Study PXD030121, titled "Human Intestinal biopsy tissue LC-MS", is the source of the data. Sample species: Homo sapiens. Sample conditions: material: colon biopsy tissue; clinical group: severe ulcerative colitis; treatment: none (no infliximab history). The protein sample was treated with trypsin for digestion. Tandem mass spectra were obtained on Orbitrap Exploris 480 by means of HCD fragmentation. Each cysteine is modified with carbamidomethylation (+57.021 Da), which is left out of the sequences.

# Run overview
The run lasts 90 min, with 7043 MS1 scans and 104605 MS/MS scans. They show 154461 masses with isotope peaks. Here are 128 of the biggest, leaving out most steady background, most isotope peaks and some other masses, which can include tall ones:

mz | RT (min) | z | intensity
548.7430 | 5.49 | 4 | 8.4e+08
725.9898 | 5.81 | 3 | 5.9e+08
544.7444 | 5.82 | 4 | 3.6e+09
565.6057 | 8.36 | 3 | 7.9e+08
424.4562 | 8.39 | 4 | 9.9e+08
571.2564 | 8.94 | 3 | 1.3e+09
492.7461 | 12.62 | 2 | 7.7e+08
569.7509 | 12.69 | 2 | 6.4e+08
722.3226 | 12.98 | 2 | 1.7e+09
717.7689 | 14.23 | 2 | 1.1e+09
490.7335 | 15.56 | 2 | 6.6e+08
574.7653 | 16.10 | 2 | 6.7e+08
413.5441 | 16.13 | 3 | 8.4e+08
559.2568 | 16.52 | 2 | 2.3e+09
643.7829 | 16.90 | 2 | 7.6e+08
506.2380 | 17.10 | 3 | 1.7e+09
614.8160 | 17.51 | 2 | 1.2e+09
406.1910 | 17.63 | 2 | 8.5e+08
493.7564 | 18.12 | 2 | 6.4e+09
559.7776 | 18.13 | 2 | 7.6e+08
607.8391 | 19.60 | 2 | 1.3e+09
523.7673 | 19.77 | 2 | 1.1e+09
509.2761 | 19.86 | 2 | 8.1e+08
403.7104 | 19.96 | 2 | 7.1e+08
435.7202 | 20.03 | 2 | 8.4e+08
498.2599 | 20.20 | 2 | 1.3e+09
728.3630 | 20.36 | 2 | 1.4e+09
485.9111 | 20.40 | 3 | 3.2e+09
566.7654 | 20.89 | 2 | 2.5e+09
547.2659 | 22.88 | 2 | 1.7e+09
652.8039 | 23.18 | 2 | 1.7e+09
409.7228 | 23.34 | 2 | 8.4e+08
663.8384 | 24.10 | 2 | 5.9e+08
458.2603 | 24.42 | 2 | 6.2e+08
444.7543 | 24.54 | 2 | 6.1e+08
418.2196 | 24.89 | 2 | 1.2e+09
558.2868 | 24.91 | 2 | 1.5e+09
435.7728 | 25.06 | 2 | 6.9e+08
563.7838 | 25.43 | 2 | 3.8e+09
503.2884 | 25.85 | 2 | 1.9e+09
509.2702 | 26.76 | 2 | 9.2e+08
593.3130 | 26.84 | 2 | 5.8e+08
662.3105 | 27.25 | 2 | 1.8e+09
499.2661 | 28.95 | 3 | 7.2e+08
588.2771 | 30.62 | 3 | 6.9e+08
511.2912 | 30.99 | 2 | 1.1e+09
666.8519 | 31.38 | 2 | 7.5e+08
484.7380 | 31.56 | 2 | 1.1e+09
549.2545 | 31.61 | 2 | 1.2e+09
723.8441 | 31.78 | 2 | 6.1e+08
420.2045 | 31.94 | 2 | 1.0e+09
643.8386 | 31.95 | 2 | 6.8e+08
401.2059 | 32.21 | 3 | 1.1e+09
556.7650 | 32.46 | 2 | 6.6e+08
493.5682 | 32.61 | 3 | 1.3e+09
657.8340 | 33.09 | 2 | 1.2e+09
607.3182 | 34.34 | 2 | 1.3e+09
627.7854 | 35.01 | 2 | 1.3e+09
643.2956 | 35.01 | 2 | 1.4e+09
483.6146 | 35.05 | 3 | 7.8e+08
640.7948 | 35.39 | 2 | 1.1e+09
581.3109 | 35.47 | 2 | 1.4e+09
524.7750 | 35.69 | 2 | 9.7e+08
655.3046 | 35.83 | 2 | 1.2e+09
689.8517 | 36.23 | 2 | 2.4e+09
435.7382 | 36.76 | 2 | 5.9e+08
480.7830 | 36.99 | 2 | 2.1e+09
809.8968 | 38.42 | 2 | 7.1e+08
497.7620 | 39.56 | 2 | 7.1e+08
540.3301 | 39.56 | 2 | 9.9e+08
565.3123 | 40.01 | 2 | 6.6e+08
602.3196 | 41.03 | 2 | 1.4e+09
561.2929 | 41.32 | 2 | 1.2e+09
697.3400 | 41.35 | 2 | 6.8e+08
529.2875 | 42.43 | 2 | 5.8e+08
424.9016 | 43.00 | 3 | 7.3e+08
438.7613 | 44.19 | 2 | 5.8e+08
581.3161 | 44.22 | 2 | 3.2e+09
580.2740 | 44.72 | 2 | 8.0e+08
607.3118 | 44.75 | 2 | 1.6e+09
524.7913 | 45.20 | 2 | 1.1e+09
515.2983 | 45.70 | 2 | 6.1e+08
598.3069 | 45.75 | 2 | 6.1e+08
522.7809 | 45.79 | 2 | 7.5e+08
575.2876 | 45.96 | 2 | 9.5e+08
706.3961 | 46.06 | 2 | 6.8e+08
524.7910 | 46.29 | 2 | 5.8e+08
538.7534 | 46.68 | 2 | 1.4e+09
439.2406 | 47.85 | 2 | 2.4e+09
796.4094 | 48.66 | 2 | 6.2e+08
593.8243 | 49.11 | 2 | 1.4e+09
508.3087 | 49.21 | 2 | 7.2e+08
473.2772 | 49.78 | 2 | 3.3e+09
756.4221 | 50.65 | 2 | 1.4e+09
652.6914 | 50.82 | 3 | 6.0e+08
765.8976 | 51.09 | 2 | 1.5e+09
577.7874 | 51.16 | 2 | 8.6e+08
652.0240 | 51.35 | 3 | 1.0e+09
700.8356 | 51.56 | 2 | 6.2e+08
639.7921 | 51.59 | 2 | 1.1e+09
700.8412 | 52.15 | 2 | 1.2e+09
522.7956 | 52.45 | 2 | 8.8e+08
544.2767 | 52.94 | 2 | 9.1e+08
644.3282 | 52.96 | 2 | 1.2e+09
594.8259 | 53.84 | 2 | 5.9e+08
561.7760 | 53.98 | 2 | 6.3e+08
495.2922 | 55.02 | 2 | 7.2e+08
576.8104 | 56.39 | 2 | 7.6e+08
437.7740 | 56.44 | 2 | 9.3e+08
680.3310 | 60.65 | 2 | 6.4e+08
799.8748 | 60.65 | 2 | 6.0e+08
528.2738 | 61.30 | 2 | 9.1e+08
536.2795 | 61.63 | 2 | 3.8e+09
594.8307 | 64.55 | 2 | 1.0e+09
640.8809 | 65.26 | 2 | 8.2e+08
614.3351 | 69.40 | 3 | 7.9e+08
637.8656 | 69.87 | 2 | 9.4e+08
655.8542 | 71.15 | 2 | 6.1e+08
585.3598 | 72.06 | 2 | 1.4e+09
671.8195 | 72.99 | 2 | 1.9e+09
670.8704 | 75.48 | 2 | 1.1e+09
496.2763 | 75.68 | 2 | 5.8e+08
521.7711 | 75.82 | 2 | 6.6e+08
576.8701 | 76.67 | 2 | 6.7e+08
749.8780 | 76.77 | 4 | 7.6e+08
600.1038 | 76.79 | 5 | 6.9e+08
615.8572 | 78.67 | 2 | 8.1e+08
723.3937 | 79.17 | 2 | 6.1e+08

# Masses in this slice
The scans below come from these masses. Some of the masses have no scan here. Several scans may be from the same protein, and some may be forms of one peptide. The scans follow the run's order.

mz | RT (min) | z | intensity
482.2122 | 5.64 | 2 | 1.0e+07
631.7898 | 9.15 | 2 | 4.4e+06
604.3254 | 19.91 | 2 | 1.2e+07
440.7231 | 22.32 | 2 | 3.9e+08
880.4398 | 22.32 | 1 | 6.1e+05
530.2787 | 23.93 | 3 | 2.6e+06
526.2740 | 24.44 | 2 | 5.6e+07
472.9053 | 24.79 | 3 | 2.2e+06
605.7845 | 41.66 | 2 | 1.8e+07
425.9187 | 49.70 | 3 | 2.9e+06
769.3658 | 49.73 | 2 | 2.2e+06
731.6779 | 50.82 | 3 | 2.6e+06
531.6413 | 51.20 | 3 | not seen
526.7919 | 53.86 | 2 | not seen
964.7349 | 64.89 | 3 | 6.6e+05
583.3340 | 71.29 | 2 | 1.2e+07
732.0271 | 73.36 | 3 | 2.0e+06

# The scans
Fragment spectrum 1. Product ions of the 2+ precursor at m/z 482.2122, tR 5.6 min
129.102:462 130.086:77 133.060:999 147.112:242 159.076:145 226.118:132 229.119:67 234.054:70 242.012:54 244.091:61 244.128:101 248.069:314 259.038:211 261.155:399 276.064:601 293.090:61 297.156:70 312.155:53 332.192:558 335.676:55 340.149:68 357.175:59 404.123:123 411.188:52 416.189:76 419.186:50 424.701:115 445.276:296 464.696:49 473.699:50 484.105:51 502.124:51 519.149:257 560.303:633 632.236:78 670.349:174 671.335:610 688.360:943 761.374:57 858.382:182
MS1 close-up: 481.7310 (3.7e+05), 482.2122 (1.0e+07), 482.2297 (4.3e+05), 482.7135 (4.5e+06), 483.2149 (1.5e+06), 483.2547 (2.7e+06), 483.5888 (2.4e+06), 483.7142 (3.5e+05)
Peak labels: y1-H2O (129.102) | y1-NH3 (130.086) | y1 (147.112) | int. DI (229.119) | int. QD (244.091) | y2-NH3 (244.128) | a2 (248.069) | y2 (261.155) | b2 (276.064) | y3 (332.192) | y6-H2O++ (335.676) | int. QDI (357.175) | b3 (404.123) | y7-NH3++ (416.189) | y7++ (424.701) | y4 (445.276) | precursor-NH3++ (473.699) | b4-NH3 (502.124) | b4 (519.149) | y5 (560.303) | b5 (632.236) | y6-H2O (670.349) | y6-NH3 (671.335) | y6 (688.360)
Sequence: DCQDIANK [0.99]
Protein: Fibrinogen gamma chain (FGG, P02679)

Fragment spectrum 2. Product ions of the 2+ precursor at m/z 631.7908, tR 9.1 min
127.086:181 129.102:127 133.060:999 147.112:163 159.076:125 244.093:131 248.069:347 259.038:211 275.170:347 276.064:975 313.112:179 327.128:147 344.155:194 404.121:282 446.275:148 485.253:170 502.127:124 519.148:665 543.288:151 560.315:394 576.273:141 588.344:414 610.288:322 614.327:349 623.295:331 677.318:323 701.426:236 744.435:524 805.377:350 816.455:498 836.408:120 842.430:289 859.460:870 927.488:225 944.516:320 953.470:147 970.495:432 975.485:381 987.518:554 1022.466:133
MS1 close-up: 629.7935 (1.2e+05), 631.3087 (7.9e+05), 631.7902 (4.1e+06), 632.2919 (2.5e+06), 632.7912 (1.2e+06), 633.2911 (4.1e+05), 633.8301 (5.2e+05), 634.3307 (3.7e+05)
Relative to scan 1, the neutral mass is about 299.16 Da heavier. The peaks in common include that scan's b2, b3, b4 and y1. Shifted by that mass: that scan's y2 to 560.315 (y5 here), y4 to 744.435 (y7 here), y5 to 859.460 (y8 here), y6 to 987.518 (y9 here).
Peak labels: y1-H2O (129.102) | y1 (147.112) | int. QD (244.093) | a2 (248.069) | y3 (275.170) | b2 (276.064) | b3 (404.121) | y4 (446.275) | y9-H2O++ (485.253) | b4-NH3 (502.127) | b4 (519.148) | y5-NH3 (543.288) | y5 (560.315) | y6-NH3 (614.327) | y7 (744.435) | y8-NH3 (842.430) | y8 (859.460) | y9-NH3 (970.495) | y9 (987.518)
Sequence: DCQDIANK[+43.0058]GAK [0.90]
Protein: Fibrinogen gamma chain (FGG, P02679)

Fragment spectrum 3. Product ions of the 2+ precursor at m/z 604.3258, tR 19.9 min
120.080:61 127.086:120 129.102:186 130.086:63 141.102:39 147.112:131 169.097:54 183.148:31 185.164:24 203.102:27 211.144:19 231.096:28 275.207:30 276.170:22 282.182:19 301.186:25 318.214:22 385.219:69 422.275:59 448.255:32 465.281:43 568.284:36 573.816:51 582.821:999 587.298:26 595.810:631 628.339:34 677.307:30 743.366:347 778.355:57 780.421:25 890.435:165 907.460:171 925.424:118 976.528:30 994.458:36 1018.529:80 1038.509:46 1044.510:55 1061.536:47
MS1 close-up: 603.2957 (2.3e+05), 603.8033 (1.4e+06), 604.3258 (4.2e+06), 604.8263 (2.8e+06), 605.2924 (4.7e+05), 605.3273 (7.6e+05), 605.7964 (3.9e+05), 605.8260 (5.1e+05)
Peak labels: imm(F) (120.080) | y1-H2O (129.102) | y1-NH3 (130.086) | y1 (147.112) | y2-NH3 (301.186) | y2 (318.214) | b3 (385.219) | y3-NH3 (448.255) | y3 (465.281) | precursor-NH3++ (595.810) | b6 (628.339) | b7 (743.366) | b8 (890.435) | b9-NH3 (1044.510) | b9 (1061.536)
Sequence: RLDGSVDFK[+43.0058]K [0.90]
Protein: Fibrinogen gamma chain (FGG, P02679)

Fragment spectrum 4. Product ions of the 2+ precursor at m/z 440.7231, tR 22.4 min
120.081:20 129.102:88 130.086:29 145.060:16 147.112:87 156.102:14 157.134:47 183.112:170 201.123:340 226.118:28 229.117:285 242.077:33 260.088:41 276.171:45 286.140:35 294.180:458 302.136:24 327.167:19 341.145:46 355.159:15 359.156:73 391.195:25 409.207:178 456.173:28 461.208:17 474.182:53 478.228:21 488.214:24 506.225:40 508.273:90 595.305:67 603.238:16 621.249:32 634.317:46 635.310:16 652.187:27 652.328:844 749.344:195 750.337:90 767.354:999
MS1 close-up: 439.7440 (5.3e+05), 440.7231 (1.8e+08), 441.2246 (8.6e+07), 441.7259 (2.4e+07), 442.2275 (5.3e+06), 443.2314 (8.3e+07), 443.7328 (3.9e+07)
Peak labels: imm(F) (120.081) | y1-H2O (129.102) | y1-NH3 (130.086) | int. GS (145.060) | y1 (147.112) | a2 (201.123) | b2 (229.117) | int. DGS-H2O (242.077) | int. DGS (260.088) | y2-H2O (276.171) | b3 (286.140) | y2 (294.180) | int. SVD (302.136) | b4-H2O (355.159) | int. DGSV (359.156) | y3-H2O (391.195) | y3 (409.207) | y4 (508.273) | y5 (595.305) | y6-H2O (634.317) | y6 (652.328) | y7-H2O (749.344) | y7 (767.354)
Sequence: LDGSVDFK [0.99]
Protein: Fibrinogen gamma chain (FGG, P02679)

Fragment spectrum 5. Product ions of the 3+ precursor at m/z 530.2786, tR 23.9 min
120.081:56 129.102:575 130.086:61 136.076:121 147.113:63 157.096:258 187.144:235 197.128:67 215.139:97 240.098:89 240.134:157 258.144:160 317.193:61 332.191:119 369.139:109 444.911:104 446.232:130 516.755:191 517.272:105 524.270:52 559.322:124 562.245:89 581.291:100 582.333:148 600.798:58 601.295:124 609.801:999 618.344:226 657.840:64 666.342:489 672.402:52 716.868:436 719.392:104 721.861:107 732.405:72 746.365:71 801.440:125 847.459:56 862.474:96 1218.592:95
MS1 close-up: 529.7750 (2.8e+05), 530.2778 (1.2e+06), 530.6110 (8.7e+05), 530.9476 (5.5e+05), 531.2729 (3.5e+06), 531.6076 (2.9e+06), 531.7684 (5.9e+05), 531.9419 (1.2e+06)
Peak labels: a1 (129.102) | y1-NH3 (130.086) | y1 (147.113) | b1 (157.096) | int. TI-CO (187.144) | int. TI-H2O (197.128) | int. TI (215.139) | b2-H2O (240.134) | b2 (258.144) | y4 (332.191) | precursor-H2O+++ (524.270) | y11++ (581.291) | y6 (582.333) | y12-H2O++ (600.798) | y12-NH3++ (601.295) | y12++ (609.801) | y13++ (666.342) | y14++ (716.868) | y7 (719.392) | b14++ (721.861) | y8 (847.459) | y12 (1218.592)
Sequence: [+43.0058]-LTIGEGQQHHLGGAK [0.85]
Protein: Fibrinogen gamma chain (FGG, P02679)

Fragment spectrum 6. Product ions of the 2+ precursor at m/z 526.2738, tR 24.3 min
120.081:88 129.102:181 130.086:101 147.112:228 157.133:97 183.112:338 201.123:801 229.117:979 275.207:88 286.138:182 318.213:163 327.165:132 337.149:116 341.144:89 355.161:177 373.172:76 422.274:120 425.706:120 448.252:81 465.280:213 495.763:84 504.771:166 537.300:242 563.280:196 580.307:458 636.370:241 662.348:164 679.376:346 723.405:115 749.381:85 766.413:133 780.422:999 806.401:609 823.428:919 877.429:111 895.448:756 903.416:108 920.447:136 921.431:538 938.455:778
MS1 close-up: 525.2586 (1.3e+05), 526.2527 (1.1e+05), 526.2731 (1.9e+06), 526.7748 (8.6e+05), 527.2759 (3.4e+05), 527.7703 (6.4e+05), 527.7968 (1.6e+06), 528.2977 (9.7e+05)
Compared with scan 3, the neutral mass is about 156.10 Da lighter. Recurring here: scan 3's y1, y2 and y3. Shifted by that mass: that scan's b3 to 229.117 (b2 here).
Peak labels: imm(F) (120.081) | y1-H2O (129.102) | y1-NH3 (130.086) | y1 (147.112) | a2 (201.123) | b2 (229.117) | b3 (286.138) | y2 (318.213) | b4-H2O (355.161) | b4 (373.172) | y3-NH3 (448.252) | y3 (465.280) | y4-NH3 (563.280) | y4 (580.307) | y5-NH3 (662.348) | y5 (679.376) | y6-NH3 (749.381) | y6 (766.413) | y7-NH3 (806.401) | y7 (823.428) | y8-H2O (920.447) | y8-NH3 (921.431) | y8 (938.455)
Sequence: LDGSVDFK[+43.0058]K [0.90]
Protein: Fibrinogen gamma chain (FGG, P02679)

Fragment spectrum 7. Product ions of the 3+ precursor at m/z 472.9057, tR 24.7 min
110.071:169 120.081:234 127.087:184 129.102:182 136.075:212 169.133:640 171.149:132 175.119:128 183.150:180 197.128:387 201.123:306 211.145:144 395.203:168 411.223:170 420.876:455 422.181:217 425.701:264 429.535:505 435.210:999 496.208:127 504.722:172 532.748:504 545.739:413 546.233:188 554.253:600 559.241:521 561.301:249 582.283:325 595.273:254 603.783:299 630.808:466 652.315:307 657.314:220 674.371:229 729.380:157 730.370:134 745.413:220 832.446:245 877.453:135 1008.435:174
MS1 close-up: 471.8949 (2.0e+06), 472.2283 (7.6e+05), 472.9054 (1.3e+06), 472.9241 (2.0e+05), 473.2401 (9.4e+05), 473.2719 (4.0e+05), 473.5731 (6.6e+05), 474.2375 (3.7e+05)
Peak labels: none
Sequence: unassigned

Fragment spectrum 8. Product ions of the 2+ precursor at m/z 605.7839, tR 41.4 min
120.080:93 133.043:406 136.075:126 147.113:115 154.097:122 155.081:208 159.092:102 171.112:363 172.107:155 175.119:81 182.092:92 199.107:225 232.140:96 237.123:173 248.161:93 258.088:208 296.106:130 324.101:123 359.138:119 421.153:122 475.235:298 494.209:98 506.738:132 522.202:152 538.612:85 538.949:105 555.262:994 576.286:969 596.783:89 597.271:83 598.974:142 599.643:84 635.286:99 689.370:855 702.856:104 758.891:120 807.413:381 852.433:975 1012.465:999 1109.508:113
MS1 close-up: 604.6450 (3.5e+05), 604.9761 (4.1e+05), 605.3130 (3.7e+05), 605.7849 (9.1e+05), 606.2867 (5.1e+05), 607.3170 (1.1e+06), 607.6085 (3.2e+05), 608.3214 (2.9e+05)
Peak labels: imm(C(cam)) (133.043) | imm(Y) (136.075) | imm(W) (159.092) | a2 (171.112) | y1 (175.119) | b2 (199.107) | y2 (232.140) | int. PC (258.088) | int. CY-CO (296.106) | int. CY (324.101) | b3 (359.138) | int. PCY (421.153) | y4 (475.235) | a4 (494.209) | y8++ (506.738) | b4 (522.202) | y9++ (555.262) | y5 (576.286) | precursor-H2O++ (596.783) | precursor-NH3++ (597.271) | b5 (635.286) | y6 (689.370) | y7 (852.433) | y8 (1012.465) | y9 (1109.508)
Sequence: TPCYITGWGR [0.99]
Protein: Chymotrypsin-like elastase family member 3A (CELA3A, P09093) (or a close relative)

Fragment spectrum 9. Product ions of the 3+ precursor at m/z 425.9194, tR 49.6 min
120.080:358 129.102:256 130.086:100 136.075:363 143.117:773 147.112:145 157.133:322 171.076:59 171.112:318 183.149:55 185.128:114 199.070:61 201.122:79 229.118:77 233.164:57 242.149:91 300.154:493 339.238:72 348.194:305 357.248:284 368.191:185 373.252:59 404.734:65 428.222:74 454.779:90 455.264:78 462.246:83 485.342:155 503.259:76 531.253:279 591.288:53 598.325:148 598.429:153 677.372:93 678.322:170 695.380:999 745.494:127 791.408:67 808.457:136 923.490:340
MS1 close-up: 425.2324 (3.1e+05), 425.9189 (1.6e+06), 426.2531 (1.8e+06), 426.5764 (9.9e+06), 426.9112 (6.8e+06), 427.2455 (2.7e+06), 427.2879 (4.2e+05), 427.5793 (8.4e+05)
Peak labels: imm(F) (120.080) | y1-H2O (129.102) | y1-NH3 (130.086) | imm(Y) (136.075) | y1 (147.112) | y3-H2O (339.238) | y3 (357.248) | b4 (368.191) | y6++ (373.252) | y7++ (454.779) | y4 (485.342) | a5 (503.259) | b5 (531.253) | y5 (598.429) | b6 (678.322) | y6 (745.494) | b7 (791.408)
Sequence: QS[-18.0106]GLYFIKPLK [0.70]
Protein: Fibrinogen gamma chain (FGG, P02679), if the peptide is right

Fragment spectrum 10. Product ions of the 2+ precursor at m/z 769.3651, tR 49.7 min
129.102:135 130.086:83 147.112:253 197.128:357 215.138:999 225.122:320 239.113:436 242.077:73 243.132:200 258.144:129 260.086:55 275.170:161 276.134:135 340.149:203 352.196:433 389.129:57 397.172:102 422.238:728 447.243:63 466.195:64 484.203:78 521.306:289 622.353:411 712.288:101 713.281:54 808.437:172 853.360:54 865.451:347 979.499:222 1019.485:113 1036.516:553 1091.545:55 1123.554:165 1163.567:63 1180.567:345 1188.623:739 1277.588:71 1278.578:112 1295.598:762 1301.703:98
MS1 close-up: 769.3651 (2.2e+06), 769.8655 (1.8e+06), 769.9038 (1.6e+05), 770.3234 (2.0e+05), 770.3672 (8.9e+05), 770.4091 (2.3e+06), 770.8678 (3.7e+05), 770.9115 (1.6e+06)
Peak labels: y1-H2O (129.102) | y1-NH3 (130.086) | y1 (147.112) | a2 (215.138) | b2-H2O (225.122) | int. DGS-H2O (242.077) | b2 (243.132) | y2-NH3 (258.144) | int. DGS (260.086) | y2 (275.170) | int. FQ (276.134) | b3-H2O (340.149) | b4-H2O (397.172) | y3 (422.238) | b5-H2O (484.203) | y4 (521.306) | y5 (622.353) | b8-H2O (712.288) | y6 (808.437) | y7 (865.451) | y8 (979.499) | y9-NH3 (1019.485) | y9 (1036.516) | y10 (1123.554) | y11 (1180.567) | y12-H2O (1277.588) | y12-NH3 (1278.578) | y12 (1295.598)
Sequence: EIDGSGNGWTVFQK [0.99]
Protein: Fibrinogen gamma chain (FGG, P02679)

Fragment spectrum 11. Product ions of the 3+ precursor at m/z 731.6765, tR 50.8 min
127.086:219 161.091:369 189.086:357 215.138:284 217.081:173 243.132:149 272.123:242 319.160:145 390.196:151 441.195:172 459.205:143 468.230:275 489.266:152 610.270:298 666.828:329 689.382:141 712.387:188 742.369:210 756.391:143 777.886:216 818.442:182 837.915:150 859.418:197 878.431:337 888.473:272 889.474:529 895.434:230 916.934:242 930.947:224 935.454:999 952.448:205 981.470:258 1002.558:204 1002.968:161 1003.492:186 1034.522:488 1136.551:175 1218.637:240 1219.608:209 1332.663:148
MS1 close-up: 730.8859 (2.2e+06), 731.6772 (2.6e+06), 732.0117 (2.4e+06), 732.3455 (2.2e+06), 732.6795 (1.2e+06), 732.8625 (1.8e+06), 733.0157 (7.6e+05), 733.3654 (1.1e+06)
Peak labels: a2 (161.091) | b2 (189.086) | b3-H2O (272.123) | y8++ (468.230) | y12++ (742.369) | y13++ (777.886) | y14++ (859.418) | y7 (878.431) | y15++ (916.934) | y8 (935.454) | y16++ (952.448) | y17++ (1002.968) | y9 (1034.522)
Sequence: TSTADYAMFK[+43.0058]VGPEADKYR [0.75]
Protein: Fibrinogen gamma chain (FGG, P02679), if the peptide is right

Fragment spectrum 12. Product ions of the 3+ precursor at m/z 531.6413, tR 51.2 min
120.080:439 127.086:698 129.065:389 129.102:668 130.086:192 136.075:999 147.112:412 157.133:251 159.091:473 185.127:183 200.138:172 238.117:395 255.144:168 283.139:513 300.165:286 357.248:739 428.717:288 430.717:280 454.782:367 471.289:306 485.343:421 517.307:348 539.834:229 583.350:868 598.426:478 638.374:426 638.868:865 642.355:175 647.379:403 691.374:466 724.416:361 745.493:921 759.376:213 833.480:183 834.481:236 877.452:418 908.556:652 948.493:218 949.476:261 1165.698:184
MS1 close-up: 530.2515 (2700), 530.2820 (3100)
Peak labels: imm(F) (120.080) | b2 (129.065) | y1-H2O (129.102) | y1-NH3 (130.086) | imm(Y) (136.075) | y1 (147.112) | b3-NH3 (283.139) | b3 (300.165) | y3 (357.248) | y7++ (454.782) | y4 (485.343) | y9++ (539.834) | y10++ (583.350) | y5 (598.426) | y11-H2O++ (638.374) | y11-NH3++ (638.868) | y11++ (647.379) | y12-NH3++ (724.416) | y6 (745.493) | y7 (908.556) | y10 (1165.698)
Sequence: GAK[+43.0058]QSGLYFIKPLK [0.90]
Protein: Fibrinogen gamma chain (FGG, P02679)

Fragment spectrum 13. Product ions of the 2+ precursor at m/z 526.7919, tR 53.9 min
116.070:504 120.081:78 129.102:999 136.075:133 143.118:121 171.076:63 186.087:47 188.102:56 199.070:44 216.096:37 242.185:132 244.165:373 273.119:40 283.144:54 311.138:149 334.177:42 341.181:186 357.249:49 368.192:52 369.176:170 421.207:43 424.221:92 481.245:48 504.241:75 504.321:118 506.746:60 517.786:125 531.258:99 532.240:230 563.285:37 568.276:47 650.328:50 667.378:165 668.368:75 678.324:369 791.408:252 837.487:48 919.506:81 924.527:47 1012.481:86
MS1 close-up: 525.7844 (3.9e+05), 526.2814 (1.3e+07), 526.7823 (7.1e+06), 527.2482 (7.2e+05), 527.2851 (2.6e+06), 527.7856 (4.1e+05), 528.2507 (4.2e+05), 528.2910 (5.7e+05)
Peak labels: y1 (116.070) | imm(F) (120.081) | imm(Y) (136.075) | a2 (188.102) | b2-NH3 (199.070) | b2 (216.096) | int. IK (242.185) | y2 (244.165) | b3 (273.119) | int. YF-CO (283.144) | int. YF (311.138) | int. GLY (334.177) | y3 (357.249) | b4-H2O (368.192) | b4-NH3 (369.176) | int. SGLY (421.207) | int. LYF (424.221) | int. GLYF (481.245) | y4 (504.321) | precursor-H2O++ (517.786) | b5-H2O (531.258) | b5-NH3 (532.240) | y5 (667.378) | b6-H2O (678.324) | b7-H2O (791.408) | y7 (837.487) | b8-H2O (919.506) | y8 (924.527)
Sequence: QSGLYFIKP [0.99]
Protein: Fibrinogen gamma chain (FGG, P02679)

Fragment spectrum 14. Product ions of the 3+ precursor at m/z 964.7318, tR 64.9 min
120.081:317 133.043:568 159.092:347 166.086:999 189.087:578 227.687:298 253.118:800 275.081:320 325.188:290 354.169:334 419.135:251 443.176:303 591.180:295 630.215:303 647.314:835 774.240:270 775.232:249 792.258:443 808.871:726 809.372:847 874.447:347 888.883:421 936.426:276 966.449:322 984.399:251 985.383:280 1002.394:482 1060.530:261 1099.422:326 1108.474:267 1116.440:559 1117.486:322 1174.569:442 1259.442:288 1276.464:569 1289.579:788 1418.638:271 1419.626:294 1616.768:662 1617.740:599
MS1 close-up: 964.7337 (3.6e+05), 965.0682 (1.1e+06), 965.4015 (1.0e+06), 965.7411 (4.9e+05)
Peak labels: imm(F) (120.081) | imm(C(cam)) (133.043) | imm(W) (159.092) | y1 (166.086) | int. TS (189.087) | y2 (253.118) | int. CN (275.081) | int. PLN (325.188) | y3 (354.169) | b4 (419.135) | int. PTED (443.176) | b6 (591.180) | y6 (647.314) | b9-H2O (774.240) | b9-NH3 (775.232) | b9 (792.258) | y15++ (808.871) | y15++ 13C (809.372) | y8 (874.447) | y16++ (888.883) | b11-H2O (984.399) | b11-NH3 (985.383) | b11 (1002.394) | y9 (1060.530) | b12-NH3 (1099.422) | b12 (1116.440) | y11 (1174.569) | b13-NH3 (1259.442) | b13 (1276.464) | y12 (1289.579) | y13 (1418.638)
Sequence: SGCNGDSGGPLNCPTEDGGWQVHGVTSF [0.99]
Protein: Chymotrypsin-like elastase family member 3A (CELA3A, P09093) (or a close relative)

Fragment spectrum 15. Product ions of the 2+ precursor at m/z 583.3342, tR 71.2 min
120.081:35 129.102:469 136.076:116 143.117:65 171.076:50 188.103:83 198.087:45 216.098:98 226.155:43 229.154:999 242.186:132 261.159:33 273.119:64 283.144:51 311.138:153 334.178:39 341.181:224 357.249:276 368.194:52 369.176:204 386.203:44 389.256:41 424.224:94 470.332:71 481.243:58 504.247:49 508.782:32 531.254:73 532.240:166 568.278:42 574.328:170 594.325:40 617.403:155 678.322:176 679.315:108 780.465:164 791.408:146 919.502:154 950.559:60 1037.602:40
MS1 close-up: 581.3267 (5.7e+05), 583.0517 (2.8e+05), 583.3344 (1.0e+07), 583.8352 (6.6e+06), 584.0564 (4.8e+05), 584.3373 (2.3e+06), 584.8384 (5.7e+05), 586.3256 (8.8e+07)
Relative to scan 13, this peptide measures about 113.08 Da heavier. The peaks in common include that scan's b2 and b3. Shifted by that mass: scan 13's y1 to 229.154 (y2 here), y2 to 357.249 (y3 here), y3 to 470.332 (y4 here), y4 to 617.403 (y5 here), y5 to 780.465 (y6 here).
Peak labels: imm(F) (120.081) | imm(Y) (136.076) | a2 (188.103) | b2-H2O (198.087) | b2 (216.098) | int. KP (226.155) | y2 (229.154) | int. IK (242.186) | int. FI (261.159) | b3 (273.119) | int. YF-CO (283.144) | int. YF (311.138) | int. GLY (334.178) | y3 (357.249) | b4-H2O (368.194) | b4-NH3 (369.176) | b4 (386.203) | int. FIK (389.256) | int. LYF (424.224) | y4 (470.332) | int. GLYF (481.243) | b9-H2O++ (508.782) | b5-H2O (531.254) | b5-NH3 (532.240) | precursor-H2O++ (574.328) | y5 (617.403) | b6-H2O (678.322) | b6-NH3 (679.315) | y6 (780.465) | b7-H2O (791.408) | b8-H2O (919.502) | y9 (1037.602)
Sequence: QSGLYFIKPL [0.99]
Protein: Fibrinogen gamma chain (FGG, P02679)

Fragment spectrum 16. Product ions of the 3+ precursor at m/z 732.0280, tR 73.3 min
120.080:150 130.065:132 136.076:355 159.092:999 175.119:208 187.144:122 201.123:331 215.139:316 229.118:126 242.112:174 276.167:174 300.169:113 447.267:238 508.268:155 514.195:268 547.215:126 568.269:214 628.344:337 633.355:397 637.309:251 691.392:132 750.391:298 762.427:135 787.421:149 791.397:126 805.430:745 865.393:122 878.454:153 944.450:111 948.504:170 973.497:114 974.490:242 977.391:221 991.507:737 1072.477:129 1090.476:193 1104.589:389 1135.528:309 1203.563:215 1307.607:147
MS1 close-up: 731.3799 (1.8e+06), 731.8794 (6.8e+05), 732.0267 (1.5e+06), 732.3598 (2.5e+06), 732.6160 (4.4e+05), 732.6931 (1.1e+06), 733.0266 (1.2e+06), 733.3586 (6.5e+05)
Peak labels: imm(Y) (136.076) | imm(W) (159.092) | y1 (175.119) | b3-H2O (242.112) | y2 (276.167) | int. IW (300.169) | y3 (447.267) | int. PNGYD (547.215) | y6-H2O (787.421) | y6 (805.430) | y7-H2O (973.497) | y7-NH3 (974.490) | b10 (977.391) | y7 (991.507) | b11-H2O (1072.477) | b11 (1090.476) | y8 (1104.589) | b12 (1203.563)
Sequence: ASTPNGYDNGIIWATWK[+43.0058]TR [0.40]
Protein: Fibrinogen gamma chain (FGG, P02679), if the peptide is right

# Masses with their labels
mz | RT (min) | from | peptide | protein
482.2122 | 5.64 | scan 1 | DCQDIANK | FGG
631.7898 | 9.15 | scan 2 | DCQDIANK[+43.0058]GAK | FGG
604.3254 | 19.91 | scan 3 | RLDGSVDFK[+43.0058]K | FGG
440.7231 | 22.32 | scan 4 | LDGSVDFK | FGG
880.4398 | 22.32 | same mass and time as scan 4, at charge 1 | LDGSVDFK | FGG
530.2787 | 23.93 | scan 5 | [+43.0058]-LTIGEGQQHHLGGAK | FGG
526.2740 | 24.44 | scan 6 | LDGSVDFK[+43.0058]K | FGG
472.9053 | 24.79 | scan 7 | not assigned | -
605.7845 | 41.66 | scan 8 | TPCYITGWGR | CELA3A (or a close relative)
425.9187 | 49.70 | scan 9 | QS[-18.0106]GLYFIKPLK (uncertain) | FGG, if the peptide is right
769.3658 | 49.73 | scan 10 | EIDGSGNGWTVFQK | FGG
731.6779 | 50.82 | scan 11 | TSTADYAMFK[+43.0058]VGPEADKYR (uncertain) | FGG, if the peptide is right
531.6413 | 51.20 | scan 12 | GAK[+43.0058]QSGLYFIKPLK | FGG
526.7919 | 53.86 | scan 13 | QSGLYFIKP | FGG
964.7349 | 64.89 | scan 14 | SGCNGDSGGPLNCPTEDGGWQVHGVTSF | CELA3A (or a close relative)
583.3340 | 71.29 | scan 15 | QSGLYFIKPL | FGG
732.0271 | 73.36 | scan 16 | ASTPNGYDNGIIWATWK[+43.0058]TR (only a guess) | FGG, if the peptide is right

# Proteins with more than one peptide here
- Scans 1, 2, 3, 4, 5, 6, 10, 12, 13 and 15: 10 peptides of Fibrinogen gamma chain (FGG, P02679). These scans cover residues 178-199, 209-232 and 418-432 of its 453 residues. Scans 9, 11 and 16 may belong here too.
- Scans 8 and 14: 2 peptides of Chymotrypsin-like elastase family member 3A (CELA3A, P09093). These scans cover residues 155-164 and 211-238 of its 270 residues. Each could also come from a close relative.